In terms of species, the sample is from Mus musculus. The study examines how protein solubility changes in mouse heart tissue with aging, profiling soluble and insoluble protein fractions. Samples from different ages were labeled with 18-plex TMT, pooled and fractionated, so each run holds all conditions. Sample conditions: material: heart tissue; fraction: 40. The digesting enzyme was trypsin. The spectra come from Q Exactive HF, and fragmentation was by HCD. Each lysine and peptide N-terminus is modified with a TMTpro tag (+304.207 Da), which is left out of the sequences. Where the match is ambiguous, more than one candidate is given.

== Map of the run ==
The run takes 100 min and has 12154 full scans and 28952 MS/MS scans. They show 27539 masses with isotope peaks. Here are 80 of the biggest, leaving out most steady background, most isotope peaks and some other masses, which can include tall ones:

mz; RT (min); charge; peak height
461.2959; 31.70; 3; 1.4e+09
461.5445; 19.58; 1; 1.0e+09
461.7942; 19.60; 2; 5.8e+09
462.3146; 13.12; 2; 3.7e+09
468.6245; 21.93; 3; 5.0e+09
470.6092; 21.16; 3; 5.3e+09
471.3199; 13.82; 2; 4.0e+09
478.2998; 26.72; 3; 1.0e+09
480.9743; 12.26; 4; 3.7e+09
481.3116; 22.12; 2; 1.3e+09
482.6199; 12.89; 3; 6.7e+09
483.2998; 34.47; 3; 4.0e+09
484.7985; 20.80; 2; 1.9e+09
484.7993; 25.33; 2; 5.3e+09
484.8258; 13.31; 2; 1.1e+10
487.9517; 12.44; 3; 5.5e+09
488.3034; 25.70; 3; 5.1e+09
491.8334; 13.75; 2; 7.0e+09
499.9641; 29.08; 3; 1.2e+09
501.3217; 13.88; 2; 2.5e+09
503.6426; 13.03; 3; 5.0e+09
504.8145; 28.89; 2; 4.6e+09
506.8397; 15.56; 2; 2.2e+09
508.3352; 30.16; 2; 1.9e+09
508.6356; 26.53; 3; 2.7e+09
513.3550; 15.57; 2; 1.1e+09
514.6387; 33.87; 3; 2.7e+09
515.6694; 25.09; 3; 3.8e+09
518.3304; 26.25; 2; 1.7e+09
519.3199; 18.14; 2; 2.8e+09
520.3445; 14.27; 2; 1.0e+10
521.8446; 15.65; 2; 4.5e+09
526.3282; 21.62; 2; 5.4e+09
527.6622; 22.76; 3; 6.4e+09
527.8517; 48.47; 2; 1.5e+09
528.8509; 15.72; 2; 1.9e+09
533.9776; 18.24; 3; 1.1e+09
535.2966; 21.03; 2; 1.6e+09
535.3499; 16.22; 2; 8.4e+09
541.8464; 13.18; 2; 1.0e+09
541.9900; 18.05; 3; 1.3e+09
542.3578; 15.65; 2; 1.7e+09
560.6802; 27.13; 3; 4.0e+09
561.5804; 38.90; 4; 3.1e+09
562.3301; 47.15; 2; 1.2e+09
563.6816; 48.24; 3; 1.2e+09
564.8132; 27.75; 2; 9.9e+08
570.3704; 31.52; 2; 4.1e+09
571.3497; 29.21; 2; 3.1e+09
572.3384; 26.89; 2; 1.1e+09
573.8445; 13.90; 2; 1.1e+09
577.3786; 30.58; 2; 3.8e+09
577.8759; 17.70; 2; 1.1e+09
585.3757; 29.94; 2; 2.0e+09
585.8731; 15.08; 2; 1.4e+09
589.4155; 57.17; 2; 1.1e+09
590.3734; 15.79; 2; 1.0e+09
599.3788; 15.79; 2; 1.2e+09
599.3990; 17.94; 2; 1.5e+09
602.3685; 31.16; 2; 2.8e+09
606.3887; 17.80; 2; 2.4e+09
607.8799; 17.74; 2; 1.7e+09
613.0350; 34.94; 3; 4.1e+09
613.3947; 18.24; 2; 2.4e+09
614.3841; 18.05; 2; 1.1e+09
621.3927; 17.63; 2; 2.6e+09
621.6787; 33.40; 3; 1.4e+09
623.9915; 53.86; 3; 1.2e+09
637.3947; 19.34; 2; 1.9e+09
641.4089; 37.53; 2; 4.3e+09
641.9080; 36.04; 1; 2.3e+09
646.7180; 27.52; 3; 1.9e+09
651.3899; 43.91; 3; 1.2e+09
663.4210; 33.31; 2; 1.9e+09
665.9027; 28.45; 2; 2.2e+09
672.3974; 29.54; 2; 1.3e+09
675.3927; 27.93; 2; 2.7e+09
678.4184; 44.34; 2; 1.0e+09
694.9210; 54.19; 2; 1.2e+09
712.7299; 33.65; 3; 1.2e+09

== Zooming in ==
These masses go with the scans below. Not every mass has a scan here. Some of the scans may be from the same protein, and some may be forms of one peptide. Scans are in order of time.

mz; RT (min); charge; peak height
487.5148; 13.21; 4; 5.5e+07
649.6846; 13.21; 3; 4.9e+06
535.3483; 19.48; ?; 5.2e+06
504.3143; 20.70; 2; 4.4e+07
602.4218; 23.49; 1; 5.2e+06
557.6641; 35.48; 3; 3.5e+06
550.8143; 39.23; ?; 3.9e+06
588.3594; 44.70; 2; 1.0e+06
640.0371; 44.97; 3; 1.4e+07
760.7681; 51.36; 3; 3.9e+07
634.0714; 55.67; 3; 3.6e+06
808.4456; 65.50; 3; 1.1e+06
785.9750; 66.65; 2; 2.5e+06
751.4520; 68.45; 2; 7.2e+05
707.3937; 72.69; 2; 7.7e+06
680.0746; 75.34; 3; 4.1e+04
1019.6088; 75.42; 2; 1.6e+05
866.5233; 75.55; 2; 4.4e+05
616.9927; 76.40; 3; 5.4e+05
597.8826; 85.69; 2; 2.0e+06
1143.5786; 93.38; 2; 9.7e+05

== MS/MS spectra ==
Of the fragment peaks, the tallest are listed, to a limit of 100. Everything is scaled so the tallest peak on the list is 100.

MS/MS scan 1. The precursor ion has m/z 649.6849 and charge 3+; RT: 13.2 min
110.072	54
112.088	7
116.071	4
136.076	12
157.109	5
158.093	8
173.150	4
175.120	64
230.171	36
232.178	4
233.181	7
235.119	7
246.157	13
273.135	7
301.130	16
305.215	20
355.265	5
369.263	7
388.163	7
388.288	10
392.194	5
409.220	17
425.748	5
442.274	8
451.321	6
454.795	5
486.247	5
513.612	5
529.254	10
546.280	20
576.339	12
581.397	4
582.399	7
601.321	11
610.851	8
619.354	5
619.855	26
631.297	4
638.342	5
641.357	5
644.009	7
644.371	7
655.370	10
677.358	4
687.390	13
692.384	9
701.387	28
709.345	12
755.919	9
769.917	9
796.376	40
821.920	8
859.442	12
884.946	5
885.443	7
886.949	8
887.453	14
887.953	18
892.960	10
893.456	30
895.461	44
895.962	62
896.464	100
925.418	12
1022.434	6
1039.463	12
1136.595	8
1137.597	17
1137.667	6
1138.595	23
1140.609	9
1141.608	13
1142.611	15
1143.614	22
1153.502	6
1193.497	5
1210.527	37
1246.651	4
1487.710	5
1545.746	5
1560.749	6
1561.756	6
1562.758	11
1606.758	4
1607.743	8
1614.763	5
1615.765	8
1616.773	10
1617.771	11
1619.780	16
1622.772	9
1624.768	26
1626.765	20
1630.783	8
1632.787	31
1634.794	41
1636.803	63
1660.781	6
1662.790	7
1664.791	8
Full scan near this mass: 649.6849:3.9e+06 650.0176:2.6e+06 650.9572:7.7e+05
Plausible peptides: {"KGNNESYHYAR": "99%"}
Source protein: 1,4-alpha-glucan-branching enzyme (Gbe1, Q9D6Y9)
Assigned peaks: 175.120: y1; 246.157: y2; 409.220: y3; 546.280: y4; 709.345: y5; 796.376: y6; 925.418: y7; 1039.463: y8; 1153.502: y9; 1210.527: y10; 369.263: b1++; 454.795: b3++; 576.339: b5++; 619.855: b6++; 701.387: b7++; 769.917: b8++; 157.109: y1-H2O; 158.093: y1-NH3; 392.194: y3-NH3; 529.254: y4-NH3; 1022.434: y8-NH3; 1193.497: y10-NH3; 610.851: b6-H2O++; 692.384: b7-H2O++; 644.009: p-NH3+++; 388.163: int(SYH); 110.072: immonium H; 112.088: immonium R-NH3; 136.076: immonium Y; 305.215: whole tag

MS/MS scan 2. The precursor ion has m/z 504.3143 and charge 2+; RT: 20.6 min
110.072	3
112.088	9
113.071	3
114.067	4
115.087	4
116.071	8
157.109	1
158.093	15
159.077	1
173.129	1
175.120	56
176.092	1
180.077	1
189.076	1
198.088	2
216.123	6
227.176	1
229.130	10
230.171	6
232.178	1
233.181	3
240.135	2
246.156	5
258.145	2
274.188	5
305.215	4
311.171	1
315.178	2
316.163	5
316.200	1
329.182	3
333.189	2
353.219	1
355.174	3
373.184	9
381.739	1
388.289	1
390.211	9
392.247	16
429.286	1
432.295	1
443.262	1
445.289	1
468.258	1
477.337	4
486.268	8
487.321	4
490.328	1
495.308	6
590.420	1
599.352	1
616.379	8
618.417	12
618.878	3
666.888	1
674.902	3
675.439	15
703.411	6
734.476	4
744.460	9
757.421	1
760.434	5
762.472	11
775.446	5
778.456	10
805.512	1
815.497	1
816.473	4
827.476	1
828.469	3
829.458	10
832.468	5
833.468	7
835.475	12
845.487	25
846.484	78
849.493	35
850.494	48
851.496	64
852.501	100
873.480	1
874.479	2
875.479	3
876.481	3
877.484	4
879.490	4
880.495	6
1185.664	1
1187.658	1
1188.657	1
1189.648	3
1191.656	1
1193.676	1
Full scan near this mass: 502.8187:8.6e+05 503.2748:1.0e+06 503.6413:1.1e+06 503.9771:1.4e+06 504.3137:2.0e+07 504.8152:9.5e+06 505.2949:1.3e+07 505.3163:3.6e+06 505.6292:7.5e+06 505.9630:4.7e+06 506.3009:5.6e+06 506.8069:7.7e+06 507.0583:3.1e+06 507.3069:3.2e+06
Plausible peptides: {"SIIGSAR": "95%"}
Source protein: Large ribosomal subunit protein uL11m (Mrpl11, Q9CQF0)
Assigned peaks: 175.120: y1; 246.156: y2; 333.189: y3; 390.211: y4; 616.379: y6; 392.247: b1; 618.417: b3; 675.439: b4; 762.472: b5; 157.109: y1-H2O; 158.093: y1-NH3; 229.130: y2-NH3; 315.178: y3-H2O; 316.163: y3-NH3; 373.184: y4-NH3; 486.268: y5-NH3; 599.352: y6-NH3; 487.321: b2-H2O; 744.460: b5-H2O; 815.497: b6-H2O; 477.337: a2; 590.420: a3; 734.476: a5; 495.308: p-H2O++; 240.135: int(IGS-H2O); 258.145: int(IGS); 329.182: int(IGSA); 112.088: immonium R-NH3; 305.215: whole tag

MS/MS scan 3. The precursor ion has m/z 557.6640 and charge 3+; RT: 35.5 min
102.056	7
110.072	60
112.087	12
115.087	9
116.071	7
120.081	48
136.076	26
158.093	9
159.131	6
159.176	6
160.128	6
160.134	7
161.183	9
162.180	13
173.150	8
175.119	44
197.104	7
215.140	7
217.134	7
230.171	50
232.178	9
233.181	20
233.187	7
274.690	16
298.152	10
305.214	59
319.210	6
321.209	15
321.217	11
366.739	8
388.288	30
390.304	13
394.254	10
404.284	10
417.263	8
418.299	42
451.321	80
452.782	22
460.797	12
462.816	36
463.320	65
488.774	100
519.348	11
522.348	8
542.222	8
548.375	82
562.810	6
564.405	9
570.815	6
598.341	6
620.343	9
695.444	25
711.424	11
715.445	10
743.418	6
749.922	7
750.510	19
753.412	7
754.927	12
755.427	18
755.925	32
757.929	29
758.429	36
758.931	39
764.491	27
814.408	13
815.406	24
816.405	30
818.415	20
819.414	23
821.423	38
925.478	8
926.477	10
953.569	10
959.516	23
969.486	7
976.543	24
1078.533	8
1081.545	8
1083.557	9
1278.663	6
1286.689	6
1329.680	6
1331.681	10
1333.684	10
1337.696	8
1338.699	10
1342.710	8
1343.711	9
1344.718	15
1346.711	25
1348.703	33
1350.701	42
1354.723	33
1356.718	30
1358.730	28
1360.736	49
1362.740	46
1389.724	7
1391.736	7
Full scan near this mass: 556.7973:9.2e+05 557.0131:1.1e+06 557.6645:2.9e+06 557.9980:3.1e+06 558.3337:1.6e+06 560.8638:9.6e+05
Plausible peptides: {"ITGREDFPK": "98%"}
Source protein: G protein-activated inward rectifier potassium channel 1 (Kcnj3, P63250)
Assigned peaks: 451.321: y1; 548.375: y2; 274.690: y2++; 695.444: y3; 418.299: b1; 519.348: b2; 366.739: b4++; 976.543: b6; 488.774: b6++; 715.445: b4-NH3; 959.516: b6-NH3; 390.304: a1; 102.056: immonium E; 112.087: immonium R-NH3; 120.081: immonium F; 305.214: whole tag

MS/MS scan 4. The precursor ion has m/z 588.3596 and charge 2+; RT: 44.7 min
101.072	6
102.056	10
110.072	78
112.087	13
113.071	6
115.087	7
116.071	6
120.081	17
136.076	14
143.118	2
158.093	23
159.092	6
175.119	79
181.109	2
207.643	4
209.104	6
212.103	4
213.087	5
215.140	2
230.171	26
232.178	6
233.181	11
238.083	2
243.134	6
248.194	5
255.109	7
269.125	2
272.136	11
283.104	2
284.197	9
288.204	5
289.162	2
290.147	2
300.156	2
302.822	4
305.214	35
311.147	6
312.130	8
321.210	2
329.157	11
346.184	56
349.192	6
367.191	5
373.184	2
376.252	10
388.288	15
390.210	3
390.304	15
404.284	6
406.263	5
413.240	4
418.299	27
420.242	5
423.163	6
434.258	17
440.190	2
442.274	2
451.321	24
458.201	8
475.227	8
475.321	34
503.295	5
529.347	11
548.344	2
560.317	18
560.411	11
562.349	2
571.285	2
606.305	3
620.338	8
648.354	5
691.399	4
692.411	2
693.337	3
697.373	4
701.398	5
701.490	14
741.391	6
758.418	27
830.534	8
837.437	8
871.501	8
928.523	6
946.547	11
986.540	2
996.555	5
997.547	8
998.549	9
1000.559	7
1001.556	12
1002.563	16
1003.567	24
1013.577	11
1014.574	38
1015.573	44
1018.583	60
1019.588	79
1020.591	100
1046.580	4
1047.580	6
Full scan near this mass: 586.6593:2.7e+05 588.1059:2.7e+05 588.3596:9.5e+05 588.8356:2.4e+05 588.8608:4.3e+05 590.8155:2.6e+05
Plausible peptides: {"AVIIEGNR": "98%"}
Source protein: Ankyrin repeat domain-containing protein 27 (Ankrd27, C4TGC3)
Assigned peaks: 175.119: y1; 289.162: y2; 346.184: y3; 475.227: y4; 701.398: y6; 376.252: b1; 475.321: b2; 701.490: b4; 830.534: b5; 158.093: y1-NH3; 272.136: y2-NH3; 329.157: y3-NH3; 458.201: y4-NH3; 571.285: y5-NH3; 560.411: a3; 300.156: int(IEG); 413.240: int(IIEG); 102.056: immonium E; 112.087: immonium R-NH3; 305.214: whole tag

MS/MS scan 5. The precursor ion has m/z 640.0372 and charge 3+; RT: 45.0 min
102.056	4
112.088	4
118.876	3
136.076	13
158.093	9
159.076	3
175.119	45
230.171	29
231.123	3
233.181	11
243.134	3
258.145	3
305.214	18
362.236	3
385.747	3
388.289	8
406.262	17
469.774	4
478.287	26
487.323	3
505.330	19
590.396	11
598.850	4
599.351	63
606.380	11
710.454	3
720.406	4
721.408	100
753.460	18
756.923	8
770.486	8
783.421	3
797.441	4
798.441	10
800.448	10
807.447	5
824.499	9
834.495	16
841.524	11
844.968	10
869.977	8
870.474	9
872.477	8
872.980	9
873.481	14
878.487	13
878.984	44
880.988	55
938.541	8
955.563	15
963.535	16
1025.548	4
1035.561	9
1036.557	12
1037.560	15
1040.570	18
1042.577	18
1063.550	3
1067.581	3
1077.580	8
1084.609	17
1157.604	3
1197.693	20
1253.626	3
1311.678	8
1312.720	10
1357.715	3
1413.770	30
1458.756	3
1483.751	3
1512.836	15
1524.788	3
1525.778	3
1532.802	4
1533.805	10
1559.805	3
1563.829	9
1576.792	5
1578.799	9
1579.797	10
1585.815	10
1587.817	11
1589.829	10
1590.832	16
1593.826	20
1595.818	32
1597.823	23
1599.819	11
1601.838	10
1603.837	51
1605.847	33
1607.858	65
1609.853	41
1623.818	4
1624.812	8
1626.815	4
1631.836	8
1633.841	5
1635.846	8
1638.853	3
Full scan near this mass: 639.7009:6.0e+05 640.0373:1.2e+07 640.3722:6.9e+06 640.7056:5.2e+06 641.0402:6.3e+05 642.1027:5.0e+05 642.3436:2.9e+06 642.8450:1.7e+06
Plausible peptides: {"TVTDLENAYKR": "99%"}
Source protein: Beta-hexosaminidase subunit beta (Hexb, P20060)
Assigned peaks: 175.119: y1; 770.486: y3; 385.747: y3++; 841.524: y4; 955.563: y5; 478.287: y5++; 1084.609: y6; 1197.693: y7; 599.351: y7++; 1312.720: y8; 1413.770: y9; 1512.836: y10; 756.923: y10++; 406.262: b1; 505.330: b2; 606.380: b3; 721.408: b4; 834.495: b5; 963.535: b6; 1077.580: b7; 1311.678: b9; 158.093: y1-NH3; 590.396: y2-NH3; 753.460: y3-NH3; 824.499: y4-NH3; 938.541: y5-NH3; 469.774: y5-NH3++; 1067.581: y6-NH3; 487.323: b2-H2O; 243.134: int(LE); 102.056: immonium E; 112.088: immonium R-NH3; 136.076: immonium Y; 305.214: whole tag

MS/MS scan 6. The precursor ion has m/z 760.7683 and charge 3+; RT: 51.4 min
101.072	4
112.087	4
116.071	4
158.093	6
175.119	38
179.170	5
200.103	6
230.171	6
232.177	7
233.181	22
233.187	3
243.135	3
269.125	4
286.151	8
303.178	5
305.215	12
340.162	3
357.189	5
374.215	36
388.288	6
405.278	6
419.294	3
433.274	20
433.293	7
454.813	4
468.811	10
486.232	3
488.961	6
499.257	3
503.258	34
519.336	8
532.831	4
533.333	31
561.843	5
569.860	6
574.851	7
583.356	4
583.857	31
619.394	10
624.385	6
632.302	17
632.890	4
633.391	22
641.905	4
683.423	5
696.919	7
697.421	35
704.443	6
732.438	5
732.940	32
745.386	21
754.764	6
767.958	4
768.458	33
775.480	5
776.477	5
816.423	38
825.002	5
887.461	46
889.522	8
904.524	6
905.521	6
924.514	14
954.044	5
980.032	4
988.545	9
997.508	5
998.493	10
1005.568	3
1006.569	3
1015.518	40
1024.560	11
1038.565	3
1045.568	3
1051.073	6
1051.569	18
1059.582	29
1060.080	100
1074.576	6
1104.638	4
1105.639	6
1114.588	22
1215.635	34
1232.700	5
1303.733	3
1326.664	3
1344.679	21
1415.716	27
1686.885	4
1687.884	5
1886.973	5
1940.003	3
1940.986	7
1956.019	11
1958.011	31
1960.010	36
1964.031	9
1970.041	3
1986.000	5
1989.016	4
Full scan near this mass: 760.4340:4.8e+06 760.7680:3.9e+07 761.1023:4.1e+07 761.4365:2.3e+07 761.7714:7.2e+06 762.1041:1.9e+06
Plausible peptides: {"QKAETVQAALEEAQR": "99%"}
Source protein: Laminin subunit beta-2 (Lamb2, Q61292)
Assigned peaks: 175.119: y1; 303.178: y2; 374.215: y3; 503.258: y4; 632.302: y5; 745.386: y6; 816.423: y7; 887.461: y8; 1015.518: y9; 1114.588: y10; 1215.635: y11; 1344.679: y12; 1415.716: y13; 924.514: y14++; 433.274: b1; 433.293: b2++; 468.811: b3++; 533.333: b4++; 583.857: b5++; 633.391: b6++; 697.421: b7++; 732.940: b8++; 768.458: b9++; 825.002: b10++; 889.522: b11++; 954.044: b12++; 158.093: y1-NH3; 286.151: y2-NH3; 357.189: y3-NH3; 486.232: y4-NH3; 997.508: y9-H2O; 998.493: y9-NH3; 499.257: y9-H2O++; 1326.664: y12-H2O; 574.851: b5-H2O++; 624.385: b6-H2O++; 405.278: a1; 754.764: p-H2O+++; 200.103: int(QA); 243.135: int(LE); 101.072: immonium Q; 112.087: immonium R-NH3; 305.215: whole tag

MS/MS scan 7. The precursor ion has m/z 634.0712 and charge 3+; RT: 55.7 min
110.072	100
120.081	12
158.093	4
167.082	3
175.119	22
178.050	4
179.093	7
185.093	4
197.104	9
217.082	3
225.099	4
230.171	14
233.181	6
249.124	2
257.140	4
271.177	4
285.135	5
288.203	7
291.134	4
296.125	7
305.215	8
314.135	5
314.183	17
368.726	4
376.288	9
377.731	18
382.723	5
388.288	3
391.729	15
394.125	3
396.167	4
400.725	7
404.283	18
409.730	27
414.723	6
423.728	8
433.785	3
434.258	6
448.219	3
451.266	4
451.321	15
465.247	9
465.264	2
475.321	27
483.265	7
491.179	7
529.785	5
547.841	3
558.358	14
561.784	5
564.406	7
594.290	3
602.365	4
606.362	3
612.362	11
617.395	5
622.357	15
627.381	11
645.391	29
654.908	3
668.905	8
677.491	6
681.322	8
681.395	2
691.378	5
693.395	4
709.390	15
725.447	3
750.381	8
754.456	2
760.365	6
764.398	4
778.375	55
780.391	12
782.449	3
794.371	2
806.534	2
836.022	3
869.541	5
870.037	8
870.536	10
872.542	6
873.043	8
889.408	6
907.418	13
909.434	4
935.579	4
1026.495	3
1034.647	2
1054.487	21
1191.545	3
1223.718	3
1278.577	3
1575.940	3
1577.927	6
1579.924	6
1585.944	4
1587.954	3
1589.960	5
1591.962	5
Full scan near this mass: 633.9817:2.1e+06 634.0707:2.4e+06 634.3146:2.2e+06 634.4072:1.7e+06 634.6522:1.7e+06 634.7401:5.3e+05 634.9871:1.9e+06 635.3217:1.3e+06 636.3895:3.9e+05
Plausible peptides: {"EKVEELIK": "90%"}
Source protein: DNA topoisomerase 2-beta (Top2b, Q64511)
Assigned peaks: 451.321: y1; 564.406: y2; 677.491: y3; 806.534: y4; 935.579: y5; 1034.647: y6; 434.258: b1; 433.785: b2++; 547.841: b4++; 1223.718: b5; 612.362: b5++; 668.905: b6++; 725.447: b7++; 305.215: whole tag

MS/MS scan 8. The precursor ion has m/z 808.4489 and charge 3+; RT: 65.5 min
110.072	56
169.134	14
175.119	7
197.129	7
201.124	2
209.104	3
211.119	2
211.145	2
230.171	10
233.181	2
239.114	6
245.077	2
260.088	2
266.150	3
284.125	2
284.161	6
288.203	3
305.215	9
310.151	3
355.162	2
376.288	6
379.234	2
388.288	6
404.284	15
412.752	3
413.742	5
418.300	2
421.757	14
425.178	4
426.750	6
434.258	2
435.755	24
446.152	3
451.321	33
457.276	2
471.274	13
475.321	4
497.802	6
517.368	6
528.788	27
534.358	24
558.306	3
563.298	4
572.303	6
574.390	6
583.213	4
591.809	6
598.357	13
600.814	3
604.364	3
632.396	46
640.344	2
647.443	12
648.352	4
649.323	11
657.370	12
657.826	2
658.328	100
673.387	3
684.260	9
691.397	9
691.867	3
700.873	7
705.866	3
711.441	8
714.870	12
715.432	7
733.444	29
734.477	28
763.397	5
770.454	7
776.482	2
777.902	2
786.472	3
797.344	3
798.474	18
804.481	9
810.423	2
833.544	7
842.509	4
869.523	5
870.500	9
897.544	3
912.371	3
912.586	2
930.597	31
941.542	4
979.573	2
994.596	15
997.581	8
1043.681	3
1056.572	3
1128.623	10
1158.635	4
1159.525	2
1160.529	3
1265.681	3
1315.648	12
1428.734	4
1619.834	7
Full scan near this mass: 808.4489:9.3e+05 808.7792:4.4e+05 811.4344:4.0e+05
Plausible peptides: {"EGLSIPEGAHMQVLPSGQLR": "90%"}
Source protein: Hemicentin-2 (Hmcn2, A2AJ76)
Assigned peaks: 175.119: y1; 288.203: y2; 657.370: y6; 770.454: y7; 869.523: y8; 997.581: y9; 1128.623: y10; 1265.681: y11; 1619.834: y15; 810.423: y15++; 434.258: b1; 604.364: b3; 691.397: b4; 804.481: b5; 1158.635: b9; 648.352: b10++; 777.902: b12++; 640.344: y6-NH3; 426.750: y8-NH3++; 979.573: y9-H2O; 673.387: b4-H2O; 786.472: b5-H2O; 776.482: a5; 110.072: immonium H; 305.215: whole tag
Likely interfering peptide: VLDTHADSGDLPVSLM(ox)K (3+, m/z 808.11): 451.321: y1; 517.368: b2; 598.357: y2; 632.396: b3; 711.441: y3; 733.444: b4; 798.474: y4; 870.500: b5; 897.544: y5; 941.542: b6; 994.596: y6; 1056.572: b7; 1315.648: b10; 1428.734: b11

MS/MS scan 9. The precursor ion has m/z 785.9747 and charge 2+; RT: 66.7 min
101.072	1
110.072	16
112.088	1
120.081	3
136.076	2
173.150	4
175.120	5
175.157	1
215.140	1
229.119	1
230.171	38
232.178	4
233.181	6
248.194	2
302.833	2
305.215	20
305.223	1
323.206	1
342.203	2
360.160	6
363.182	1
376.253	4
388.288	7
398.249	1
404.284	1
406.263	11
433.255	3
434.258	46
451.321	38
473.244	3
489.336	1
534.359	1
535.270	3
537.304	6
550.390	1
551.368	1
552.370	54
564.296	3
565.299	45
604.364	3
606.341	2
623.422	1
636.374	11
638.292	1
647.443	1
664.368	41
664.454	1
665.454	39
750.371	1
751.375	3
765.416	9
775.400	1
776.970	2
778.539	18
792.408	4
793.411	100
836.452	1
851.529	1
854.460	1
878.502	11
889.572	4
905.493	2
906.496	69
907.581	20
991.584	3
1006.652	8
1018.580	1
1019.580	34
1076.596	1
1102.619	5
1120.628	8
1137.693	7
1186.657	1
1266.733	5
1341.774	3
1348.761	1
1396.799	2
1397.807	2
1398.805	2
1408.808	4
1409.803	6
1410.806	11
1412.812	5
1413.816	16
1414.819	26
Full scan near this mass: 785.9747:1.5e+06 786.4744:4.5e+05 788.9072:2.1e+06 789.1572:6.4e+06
Plausible peptides: {"EMVEIITK": "99%"}
Source protein: Mitochondrial-processing peptidase subunit alpha (Pmpca, Q9DC61)
Assigned peaks: 451.321: y1; 552.370: y2; 665.454: y3; 778.539: y4; 907.581: y5; 1006.652: y6; 1137.693: y7; 434.258: b1; 565.299: b2; 664.368: b3; 793.411: b4; 906.496: b5; 1019.580: b6; 1120.628: b7; 534.359: y2-H2O; 647.443: y3-H2O; 889.572: y5-H2O; 775.400: b4-H2O; 1102.619: b7-H2O; 406.263: a1; 537.304: a2; 636.374: a3; 765.416: a4; 878.502: a5; 991.584: a6; 776.970: p-H2O++; 215.140: int(IT); 229.119: int(VE); 342.203: int(VEI); 360.160: int(MVE); 473.244: int(MVEI); 305.215: whole tag

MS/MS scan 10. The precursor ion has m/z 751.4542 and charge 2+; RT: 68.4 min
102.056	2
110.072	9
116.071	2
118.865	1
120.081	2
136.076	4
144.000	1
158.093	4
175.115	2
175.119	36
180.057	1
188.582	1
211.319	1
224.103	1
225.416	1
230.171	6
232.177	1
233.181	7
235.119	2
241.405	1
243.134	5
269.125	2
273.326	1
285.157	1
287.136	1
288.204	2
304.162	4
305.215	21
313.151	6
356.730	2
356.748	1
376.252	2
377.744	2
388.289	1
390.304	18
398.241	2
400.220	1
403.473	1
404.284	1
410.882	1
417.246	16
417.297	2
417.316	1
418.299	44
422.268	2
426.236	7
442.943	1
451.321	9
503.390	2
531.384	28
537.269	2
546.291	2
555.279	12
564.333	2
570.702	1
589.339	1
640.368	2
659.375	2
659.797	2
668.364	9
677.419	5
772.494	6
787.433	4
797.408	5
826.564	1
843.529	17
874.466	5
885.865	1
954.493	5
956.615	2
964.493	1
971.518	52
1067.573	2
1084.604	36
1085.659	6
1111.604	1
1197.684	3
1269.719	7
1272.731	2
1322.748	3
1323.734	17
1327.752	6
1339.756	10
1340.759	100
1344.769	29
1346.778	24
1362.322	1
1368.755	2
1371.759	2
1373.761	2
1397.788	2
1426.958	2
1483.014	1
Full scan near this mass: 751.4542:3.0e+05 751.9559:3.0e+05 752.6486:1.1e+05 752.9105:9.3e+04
Plausible peptides: {"ILPSGALEIER": "99%"}
Source protein: Hemicentin-2 (Hmcn2, A2AJ76)
Assigned peaks: 175.119: y1; 304.162: y2; 417.246: y3; 546.291: y4; 659.375: y5; 787.433: y7; 874.466: y8; 971.518: y9; 1084.604: y10; 418.299: b1; 531.384: b2; 772.494: b5; 843.529: b6; 956.615: b7; 1085.659: b8; 158.093: y1-NH3; 287.136: y2-NH3; 400.220: y3-NH3; 954.493: y9-NH3; 1067.573: y10-NH3; 390.304: a1; 503.390: a2; 243.134: int(LE); 313.151: int(PSGA); 426.236: int(PSGAL); 555.279: int(PSGALE); 102.056: immonium E; 305.215: whole tag

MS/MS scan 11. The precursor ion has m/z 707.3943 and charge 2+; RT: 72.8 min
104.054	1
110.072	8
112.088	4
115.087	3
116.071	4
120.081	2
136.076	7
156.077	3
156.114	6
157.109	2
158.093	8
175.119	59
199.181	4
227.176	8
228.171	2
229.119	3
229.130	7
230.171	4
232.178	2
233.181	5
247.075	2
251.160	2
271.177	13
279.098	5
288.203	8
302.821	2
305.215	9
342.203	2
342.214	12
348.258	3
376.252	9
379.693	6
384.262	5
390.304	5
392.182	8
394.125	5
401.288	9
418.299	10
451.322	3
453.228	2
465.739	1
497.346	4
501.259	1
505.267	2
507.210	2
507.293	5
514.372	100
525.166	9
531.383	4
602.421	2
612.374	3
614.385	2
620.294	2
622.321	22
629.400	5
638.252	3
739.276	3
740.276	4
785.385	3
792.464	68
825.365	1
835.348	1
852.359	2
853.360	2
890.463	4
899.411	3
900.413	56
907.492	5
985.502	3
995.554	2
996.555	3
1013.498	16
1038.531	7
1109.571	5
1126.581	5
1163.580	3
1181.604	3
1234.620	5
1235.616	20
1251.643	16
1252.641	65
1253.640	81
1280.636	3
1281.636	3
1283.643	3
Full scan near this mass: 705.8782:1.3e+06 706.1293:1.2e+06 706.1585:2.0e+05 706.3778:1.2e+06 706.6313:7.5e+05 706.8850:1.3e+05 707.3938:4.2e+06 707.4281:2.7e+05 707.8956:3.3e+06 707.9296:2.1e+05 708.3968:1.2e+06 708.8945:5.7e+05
Plausible peptides: {"AMDYDLLLR": "99%"}
Source protein: Laminin subunit beta-2 (Lamb2, Q61292)
Assigned peaks: 175.119: y1; 288.203: y2; 401.288: y3; 514.372: y4; 629.400: y5; 792.464: y6; 907.492: y7; 1038.531: y8; 376.252: b1; 507.293: b2; 622.321: b3; 785.385: b4; 900.413: b5; 1013.498: b6; 1126.581: b7; 157.109: y1-H2O; 158.093: y1-NH3; 271.177: y2-NH3; 384.262: y3-NH3; 497.346: y4-NH3; 612.374: y5-NH3; 890.463: y7-NH3; 348.258: a1; 985.502: a6; 199.181: int(LL-CO); 227.176: int(LL); 229.119: int(DL); 247.075: int(MD); 279.098: int(DY); 342.203: int(DLL); 392.182: int(YDL); 394.125: int(DYD); 505.267: int(YDLL); 507.210: int(DYDL); 525.166: int(MDYD); 104.054: immonium M; 112.088: immonium R-NH3; 136.076: immonium Y; 305.215: whole tag

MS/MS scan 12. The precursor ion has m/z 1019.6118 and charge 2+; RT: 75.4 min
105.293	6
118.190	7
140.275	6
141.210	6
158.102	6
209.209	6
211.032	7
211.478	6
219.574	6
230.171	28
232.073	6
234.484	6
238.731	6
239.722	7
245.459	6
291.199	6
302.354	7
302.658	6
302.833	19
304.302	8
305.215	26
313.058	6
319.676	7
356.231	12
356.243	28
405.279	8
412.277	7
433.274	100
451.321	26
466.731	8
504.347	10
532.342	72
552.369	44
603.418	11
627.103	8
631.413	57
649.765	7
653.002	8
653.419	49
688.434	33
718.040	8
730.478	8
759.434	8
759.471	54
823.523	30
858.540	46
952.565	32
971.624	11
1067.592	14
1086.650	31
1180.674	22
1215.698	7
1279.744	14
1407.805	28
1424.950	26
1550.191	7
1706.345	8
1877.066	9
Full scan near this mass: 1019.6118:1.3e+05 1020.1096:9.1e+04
Plausible peptides: {"QVVGAVIDEGLTTK": "99%"}
Source protein: Uncharacterized protein C11orf98 homolog (Q9D937)
Assigned peaks: 451.321: y1; 552.369: y2; 653.419: y3; 823.523: y5; 952.565: y6; 1067.592: y7; 1180.674: y8; 1279.744: y9; 1407.805: y11; 433.274: b1; 532.342: b2; 631.413: b3; 688.434: b4; 759.471: b5; 858.540: b6; 971.624: b7; 1086.650: b8; 1215.698: b9; 405.279: a1; 504.347: a2; 603.418: a3; 305.215: whole tag

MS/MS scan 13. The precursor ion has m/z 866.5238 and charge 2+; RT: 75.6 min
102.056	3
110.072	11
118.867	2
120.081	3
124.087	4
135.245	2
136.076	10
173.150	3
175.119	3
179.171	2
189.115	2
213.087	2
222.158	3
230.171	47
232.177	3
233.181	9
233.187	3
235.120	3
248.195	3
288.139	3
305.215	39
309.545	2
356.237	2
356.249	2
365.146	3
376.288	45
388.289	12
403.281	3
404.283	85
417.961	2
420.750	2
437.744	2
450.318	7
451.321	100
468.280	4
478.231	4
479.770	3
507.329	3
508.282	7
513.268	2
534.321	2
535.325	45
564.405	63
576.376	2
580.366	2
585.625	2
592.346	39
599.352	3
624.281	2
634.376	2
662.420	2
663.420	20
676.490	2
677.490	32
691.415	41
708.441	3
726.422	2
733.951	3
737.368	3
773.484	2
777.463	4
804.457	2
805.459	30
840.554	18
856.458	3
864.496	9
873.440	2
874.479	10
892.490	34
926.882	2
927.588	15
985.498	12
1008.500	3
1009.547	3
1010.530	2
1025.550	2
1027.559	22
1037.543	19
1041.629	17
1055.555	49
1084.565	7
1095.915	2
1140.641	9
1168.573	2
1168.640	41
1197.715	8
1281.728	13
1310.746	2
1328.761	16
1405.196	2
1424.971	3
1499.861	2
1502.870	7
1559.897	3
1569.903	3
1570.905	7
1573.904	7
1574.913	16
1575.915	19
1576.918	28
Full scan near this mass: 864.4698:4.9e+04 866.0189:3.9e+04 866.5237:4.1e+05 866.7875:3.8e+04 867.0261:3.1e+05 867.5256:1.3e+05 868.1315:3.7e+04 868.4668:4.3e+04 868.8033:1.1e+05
Plausible peptides: {"VMGVNSYILK": "99%"}
Source protein: Ubiquinol-cytochrome c reductase complex assembly factor 1 (Uqcc1, Q9CWU6)
Assigned peaks: 451.321: y1; 564.405: y2; 677.490: y3; 840.554: y4; 927.588: y5; 1041.629: y6; 1197.715: y8; 1328.761: y9; 404.283: b1; 535.325: b2; 592.346: b3; 691.415: b4; 805.459: b5; 892.490: b6; 1055.555: b7; 1168.640: b8; 1281.728: b9; 1310.746: y9-H2O; 874.479: b6-H2O; 1037.543: b7-H2O; 376.288: a1; 507.329: a2; 663.420: a4; 777.463: a5; 864.496: a6; 1027.559: a7; 1140.641: a8; 288.139: int(MGV); 365.146: int(NSY); 478.231: int(NSYI); 136.076: immonium Y; 305.215: whole tag

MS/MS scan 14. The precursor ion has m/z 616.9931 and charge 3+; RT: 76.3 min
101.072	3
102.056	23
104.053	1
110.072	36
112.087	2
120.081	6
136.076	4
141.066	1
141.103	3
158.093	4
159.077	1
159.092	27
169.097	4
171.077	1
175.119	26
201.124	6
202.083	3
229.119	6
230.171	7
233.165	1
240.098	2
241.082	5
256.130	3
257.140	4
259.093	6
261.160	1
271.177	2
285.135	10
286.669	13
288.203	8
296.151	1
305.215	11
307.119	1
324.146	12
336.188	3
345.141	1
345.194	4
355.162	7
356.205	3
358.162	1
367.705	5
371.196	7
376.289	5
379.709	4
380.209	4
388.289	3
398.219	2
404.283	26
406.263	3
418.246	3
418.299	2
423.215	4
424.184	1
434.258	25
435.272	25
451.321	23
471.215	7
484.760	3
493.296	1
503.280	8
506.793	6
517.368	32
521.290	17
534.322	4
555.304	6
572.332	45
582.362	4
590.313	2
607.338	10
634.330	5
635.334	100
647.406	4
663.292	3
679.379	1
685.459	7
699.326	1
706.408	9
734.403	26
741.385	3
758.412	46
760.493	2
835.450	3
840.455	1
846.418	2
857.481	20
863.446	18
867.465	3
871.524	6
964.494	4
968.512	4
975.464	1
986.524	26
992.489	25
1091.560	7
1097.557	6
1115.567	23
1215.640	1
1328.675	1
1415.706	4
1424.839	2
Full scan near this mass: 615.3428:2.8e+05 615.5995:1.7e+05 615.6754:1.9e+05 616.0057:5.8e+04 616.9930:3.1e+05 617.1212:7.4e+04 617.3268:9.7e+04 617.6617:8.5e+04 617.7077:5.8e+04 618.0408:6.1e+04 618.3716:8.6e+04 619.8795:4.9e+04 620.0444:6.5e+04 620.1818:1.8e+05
Plausible peptides: {"ESNVEEVWHFLR": "99%"}
Source protein: inorganic diphosphatase (Ppa2, D3Z636)
Assigned peaks: 175.119: y1; 288.203: y2; 435.272: y3; 572.332: y4; 286.669: y4++; 758.412: y5; 379.709: y5++; 857.481: y6; 986.524: y7; 1115.567: y8; 1328.675: y10; 1415.706: y11; 434.258: b1; 521.290: b2; 635.334: b3; 734.403: b4; 863.446: b5; 992.489: b6; 1091.560: b7; 158.093: y1-NH3; 271.177: y2-NH3; 418.246: y3-NH3; 555.304: y4-NH3; 741.385: y5-NH3; 371.196: y5-NH3++; 840.455: y6-NH3; 968.512: y7-H2O; 484.760: y7-H2O++; 1097.557: y8-H2O; 503.280: b2-H2O; 846.418: b5-NH3; 975.464: b6-NH3; 406.263: a1; 493.296: a2; 607.338: a3; 706.408: a4; 835.450: a5; 964.494: a6; 201.124: int(VE-CO); 202.083: int(SN); 229.119: int(VE); 233.165: int(FL-CO); 241.082: int(EE-H2O); 257.140: int(HF-CO); 259.093: int(EE); 261.160: int(FL); 285.135: int(HF); 296.151: int(WH-CO); 324.146: int(WH); 358.162: int(VEE); 398.219: int(HFL); 423.215: int(VWH); 471.215: int(WHF); 102.056: immonium E; 110.072: immonium H; 112.087: immonium R-NH3; 120.081: immonium F; 159.092: immonium W; 305.215: whole tag

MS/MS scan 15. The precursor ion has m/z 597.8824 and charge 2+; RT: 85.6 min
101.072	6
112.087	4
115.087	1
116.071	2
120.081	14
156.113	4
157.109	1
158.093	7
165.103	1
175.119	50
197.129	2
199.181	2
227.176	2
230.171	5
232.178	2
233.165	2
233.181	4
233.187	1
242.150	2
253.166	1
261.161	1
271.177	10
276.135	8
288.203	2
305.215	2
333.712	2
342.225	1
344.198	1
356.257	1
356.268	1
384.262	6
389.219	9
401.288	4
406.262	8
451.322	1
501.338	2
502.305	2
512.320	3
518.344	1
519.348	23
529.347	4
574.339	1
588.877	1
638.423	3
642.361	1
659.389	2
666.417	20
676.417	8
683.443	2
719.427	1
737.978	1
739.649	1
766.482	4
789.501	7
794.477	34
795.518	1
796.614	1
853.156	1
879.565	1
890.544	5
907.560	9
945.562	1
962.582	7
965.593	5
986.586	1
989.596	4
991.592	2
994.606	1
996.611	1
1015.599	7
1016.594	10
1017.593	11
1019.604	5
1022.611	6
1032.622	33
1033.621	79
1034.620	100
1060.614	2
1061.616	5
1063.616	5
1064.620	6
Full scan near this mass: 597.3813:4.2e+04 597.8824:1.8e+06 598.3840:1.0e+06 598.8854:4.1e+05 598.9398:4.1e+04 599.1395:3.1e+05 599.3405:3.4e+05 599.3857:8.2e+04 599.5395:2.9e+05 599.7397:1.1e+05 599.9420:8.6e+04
Plausible peptides: {"TLFQLLR": "99%"}
Source protein: NADH dehydrogenase [ubiquinone] 1 beta subcomplex subunit 1 (Ndufb1, P0DN34)
Assigned peaks: 175.119: y1; 288.203: y2; 401.288: y3; 529.347: y4; 676.417: y5; 789.501: y6; 406.262: b1; 519.348: b2; 666.417: b3; 794.477: b4; 907.560: b5; 157.109: y1-H2O; 158.093: y1-NH3; 271.177: y2-NH3; 384.262: y3-NH3; 512.320: y4-NH3; 659.389: y5-NH3; 501.338: b2-H2O; 638.423: a3; 766.482: a4; 879.565: a5; 588.877: p-H2O++; 389.219: int(LFQ); 502.305: int(LFQL); 101.072: immonium Q; 112.087: immonium R-NH3; 120.081: immonium F; 305.215: whole tag

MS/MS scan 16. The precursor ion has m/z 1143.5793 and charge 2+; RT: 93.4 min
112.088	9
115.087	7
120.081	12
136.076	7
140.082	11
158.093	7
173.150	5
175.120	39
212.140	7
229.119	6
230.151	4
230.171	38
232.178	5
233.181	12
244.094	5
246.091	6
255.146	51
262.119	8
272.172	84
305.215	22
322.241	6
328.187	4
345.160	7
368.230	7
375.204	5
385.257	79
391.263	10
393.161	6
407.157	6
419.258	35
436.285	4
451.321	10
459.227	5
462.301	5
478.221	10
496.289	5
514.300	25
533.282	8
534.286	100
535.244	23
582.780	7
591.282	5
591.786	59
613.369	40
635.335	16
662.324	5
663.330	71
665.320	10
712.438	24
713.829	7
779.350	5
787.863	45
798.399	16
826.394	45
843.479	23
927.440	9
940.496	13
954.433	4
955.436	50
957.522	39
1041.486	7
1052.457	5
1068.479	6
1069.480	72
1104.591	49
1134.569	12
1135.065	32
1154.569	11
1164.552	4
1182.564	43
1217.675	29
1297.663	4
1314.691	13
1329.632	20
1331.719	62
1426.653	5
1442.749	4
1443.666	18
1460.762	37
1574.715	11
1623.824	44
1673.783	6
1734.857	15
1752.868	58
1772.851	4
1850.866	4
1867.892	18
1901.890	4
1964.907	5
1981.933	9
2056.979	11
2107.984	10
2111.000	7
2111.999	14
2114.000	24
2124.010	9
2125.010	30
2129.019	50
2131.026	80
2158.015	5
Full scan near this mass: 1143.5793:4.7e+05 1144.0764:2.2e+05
Plausible peptides: {"NDEYENLFNMVVEIPR": "99%"}
Source protein: inorganic diphosphatase (Ppa2, D3Z636)
Assigned peaks: 175.120: y1; 272.172: y2; 385.257: y3; 514.300: y4; 613.369: y5; 712.438: y6; 843.479: y7; 957.522: y8; 1104.591: y9; 1217.675: y10; 1331.719: y11; 1460.762: y12; 1623.824: y13; 1752.868: y14; 1867.892: y15; 419.258: b1; 534.286: b2; 663.330: b3; 826.394: b4; 955.436: b5; 1069.480: b6; 1182.564: b7; 1329.632: b8; 1443.666: b9; 1574.715: b10; 1673.783: b11; 1772.851: b12; 1901.890: b13; 158.093: y1-NH3; 255.146: y2-NH3; 368.230: y3-NH3; 496.289: y4-H2O; 940.496: y8-NH3; 1314.691: y11-NH3; 1442.749: y12-H2O; 1734.857: y14-H2O; 1850.866: y15-NH3; 1052.457: b6-NH3; 1164.552: b7-H2O; 1426.653: b9-NH3; 391.263: a1; 635.335: a3; 798.399: a4; 927.440: a5; 1041.486: a6; 1154.569: a7; 1134.569: p-H2O++; 1135.065: p-NH3++; 229.119: int(VE); 244.094: int(EN); 246.091: int(NM); 262.119: int(FN); 328.187: int(VVE); 345.160: int(NMV); 375.204: int(NLF); 393.161: int(FNM); 407.157: int(YEN); 459.227: int(MVVE); 112.088: immonium R-NH3; 120.081: immonium F; 136.076: immonium Y; 305.215: whole tag

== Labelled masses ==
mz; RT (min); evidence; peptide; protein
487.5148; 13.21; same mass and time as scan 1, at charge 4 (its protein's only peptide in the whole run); KGNNESYHYAR; Gbe1 (rests on one peptide)
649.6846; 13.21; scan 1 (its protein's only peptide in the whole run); KGNNESYHYAR; Gbe1 (rests on one peptide)
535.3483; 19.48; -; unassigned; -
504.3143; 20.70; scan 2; SIIGSAR; Mrpl11
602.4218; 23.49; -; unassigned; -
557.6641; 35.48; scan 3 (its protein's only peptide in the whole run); ITGREDFPK; Kcnj3 (rests on one peptide)
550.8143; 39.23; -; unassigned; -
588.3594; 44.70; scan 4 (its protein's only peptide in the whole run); AVIIEGNR; Ankrd27 (rests on one peptide)
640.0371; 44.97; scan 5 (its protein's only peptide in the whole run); TVTDLENAYKR; Hexb (rests on one peptide)
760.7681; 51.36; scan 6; QKAETVQAALEEAQR; Lamb2
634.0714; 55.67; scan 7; EKVEELIK; Top2b
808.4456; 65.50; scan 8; EGLSIPEGAHMQVLPSGQLR; Hmcn2
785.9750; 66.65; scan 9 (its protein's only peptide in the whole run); EMVEIITK; Pmpca (rests on one peptide)
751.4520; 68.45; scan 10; ILPSGALEIER; Hmcn2
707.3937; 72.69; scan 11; AMDYDLLLR; Lamb2
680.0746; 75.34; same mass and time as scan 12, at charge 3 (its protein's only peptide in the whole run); QVVGAVIDEGLTTK; Uncharacterized protein C11orf98 homolog (Q9D937) (rests on one peptide)
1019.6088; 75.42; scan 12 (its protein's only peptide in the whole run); QVVGAVIDEGLTTK; Uncharacterized protein C11orf98 homolog (Q9D937) (rests on one peptide)
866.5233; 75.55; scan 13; VMGVNSYILK; Uqcc1
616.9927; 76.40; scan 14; ESNVEEVWHFLR; Ppa2
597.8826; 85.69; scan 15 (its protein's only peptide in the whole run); TLFQLLR; Ndufb1 (rests on one peptide)
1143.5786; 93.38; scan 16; NDEYENLFNMVVEIPR; Ppa2

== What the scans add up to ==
- Scans 6 and 11: 2 peptides of Laminin subunit beta-2 (Lamb2, Q61292). These scans cover residues 621-629 and 1603-1617 of its 1799 residues.
- Scans 8 and 10: 2 peptides of Hemicentin-2 (Hmcn2, A2AJ76). These scans cover residues 3940-3950 and 4018-4037 of its 5100 residues.
- Scans 14 and 16: 2 peptides of inorganic diphosphatase (Ppa2, D3Z636). These scans cover residues 80-95 and 317-328 of its 329 residues.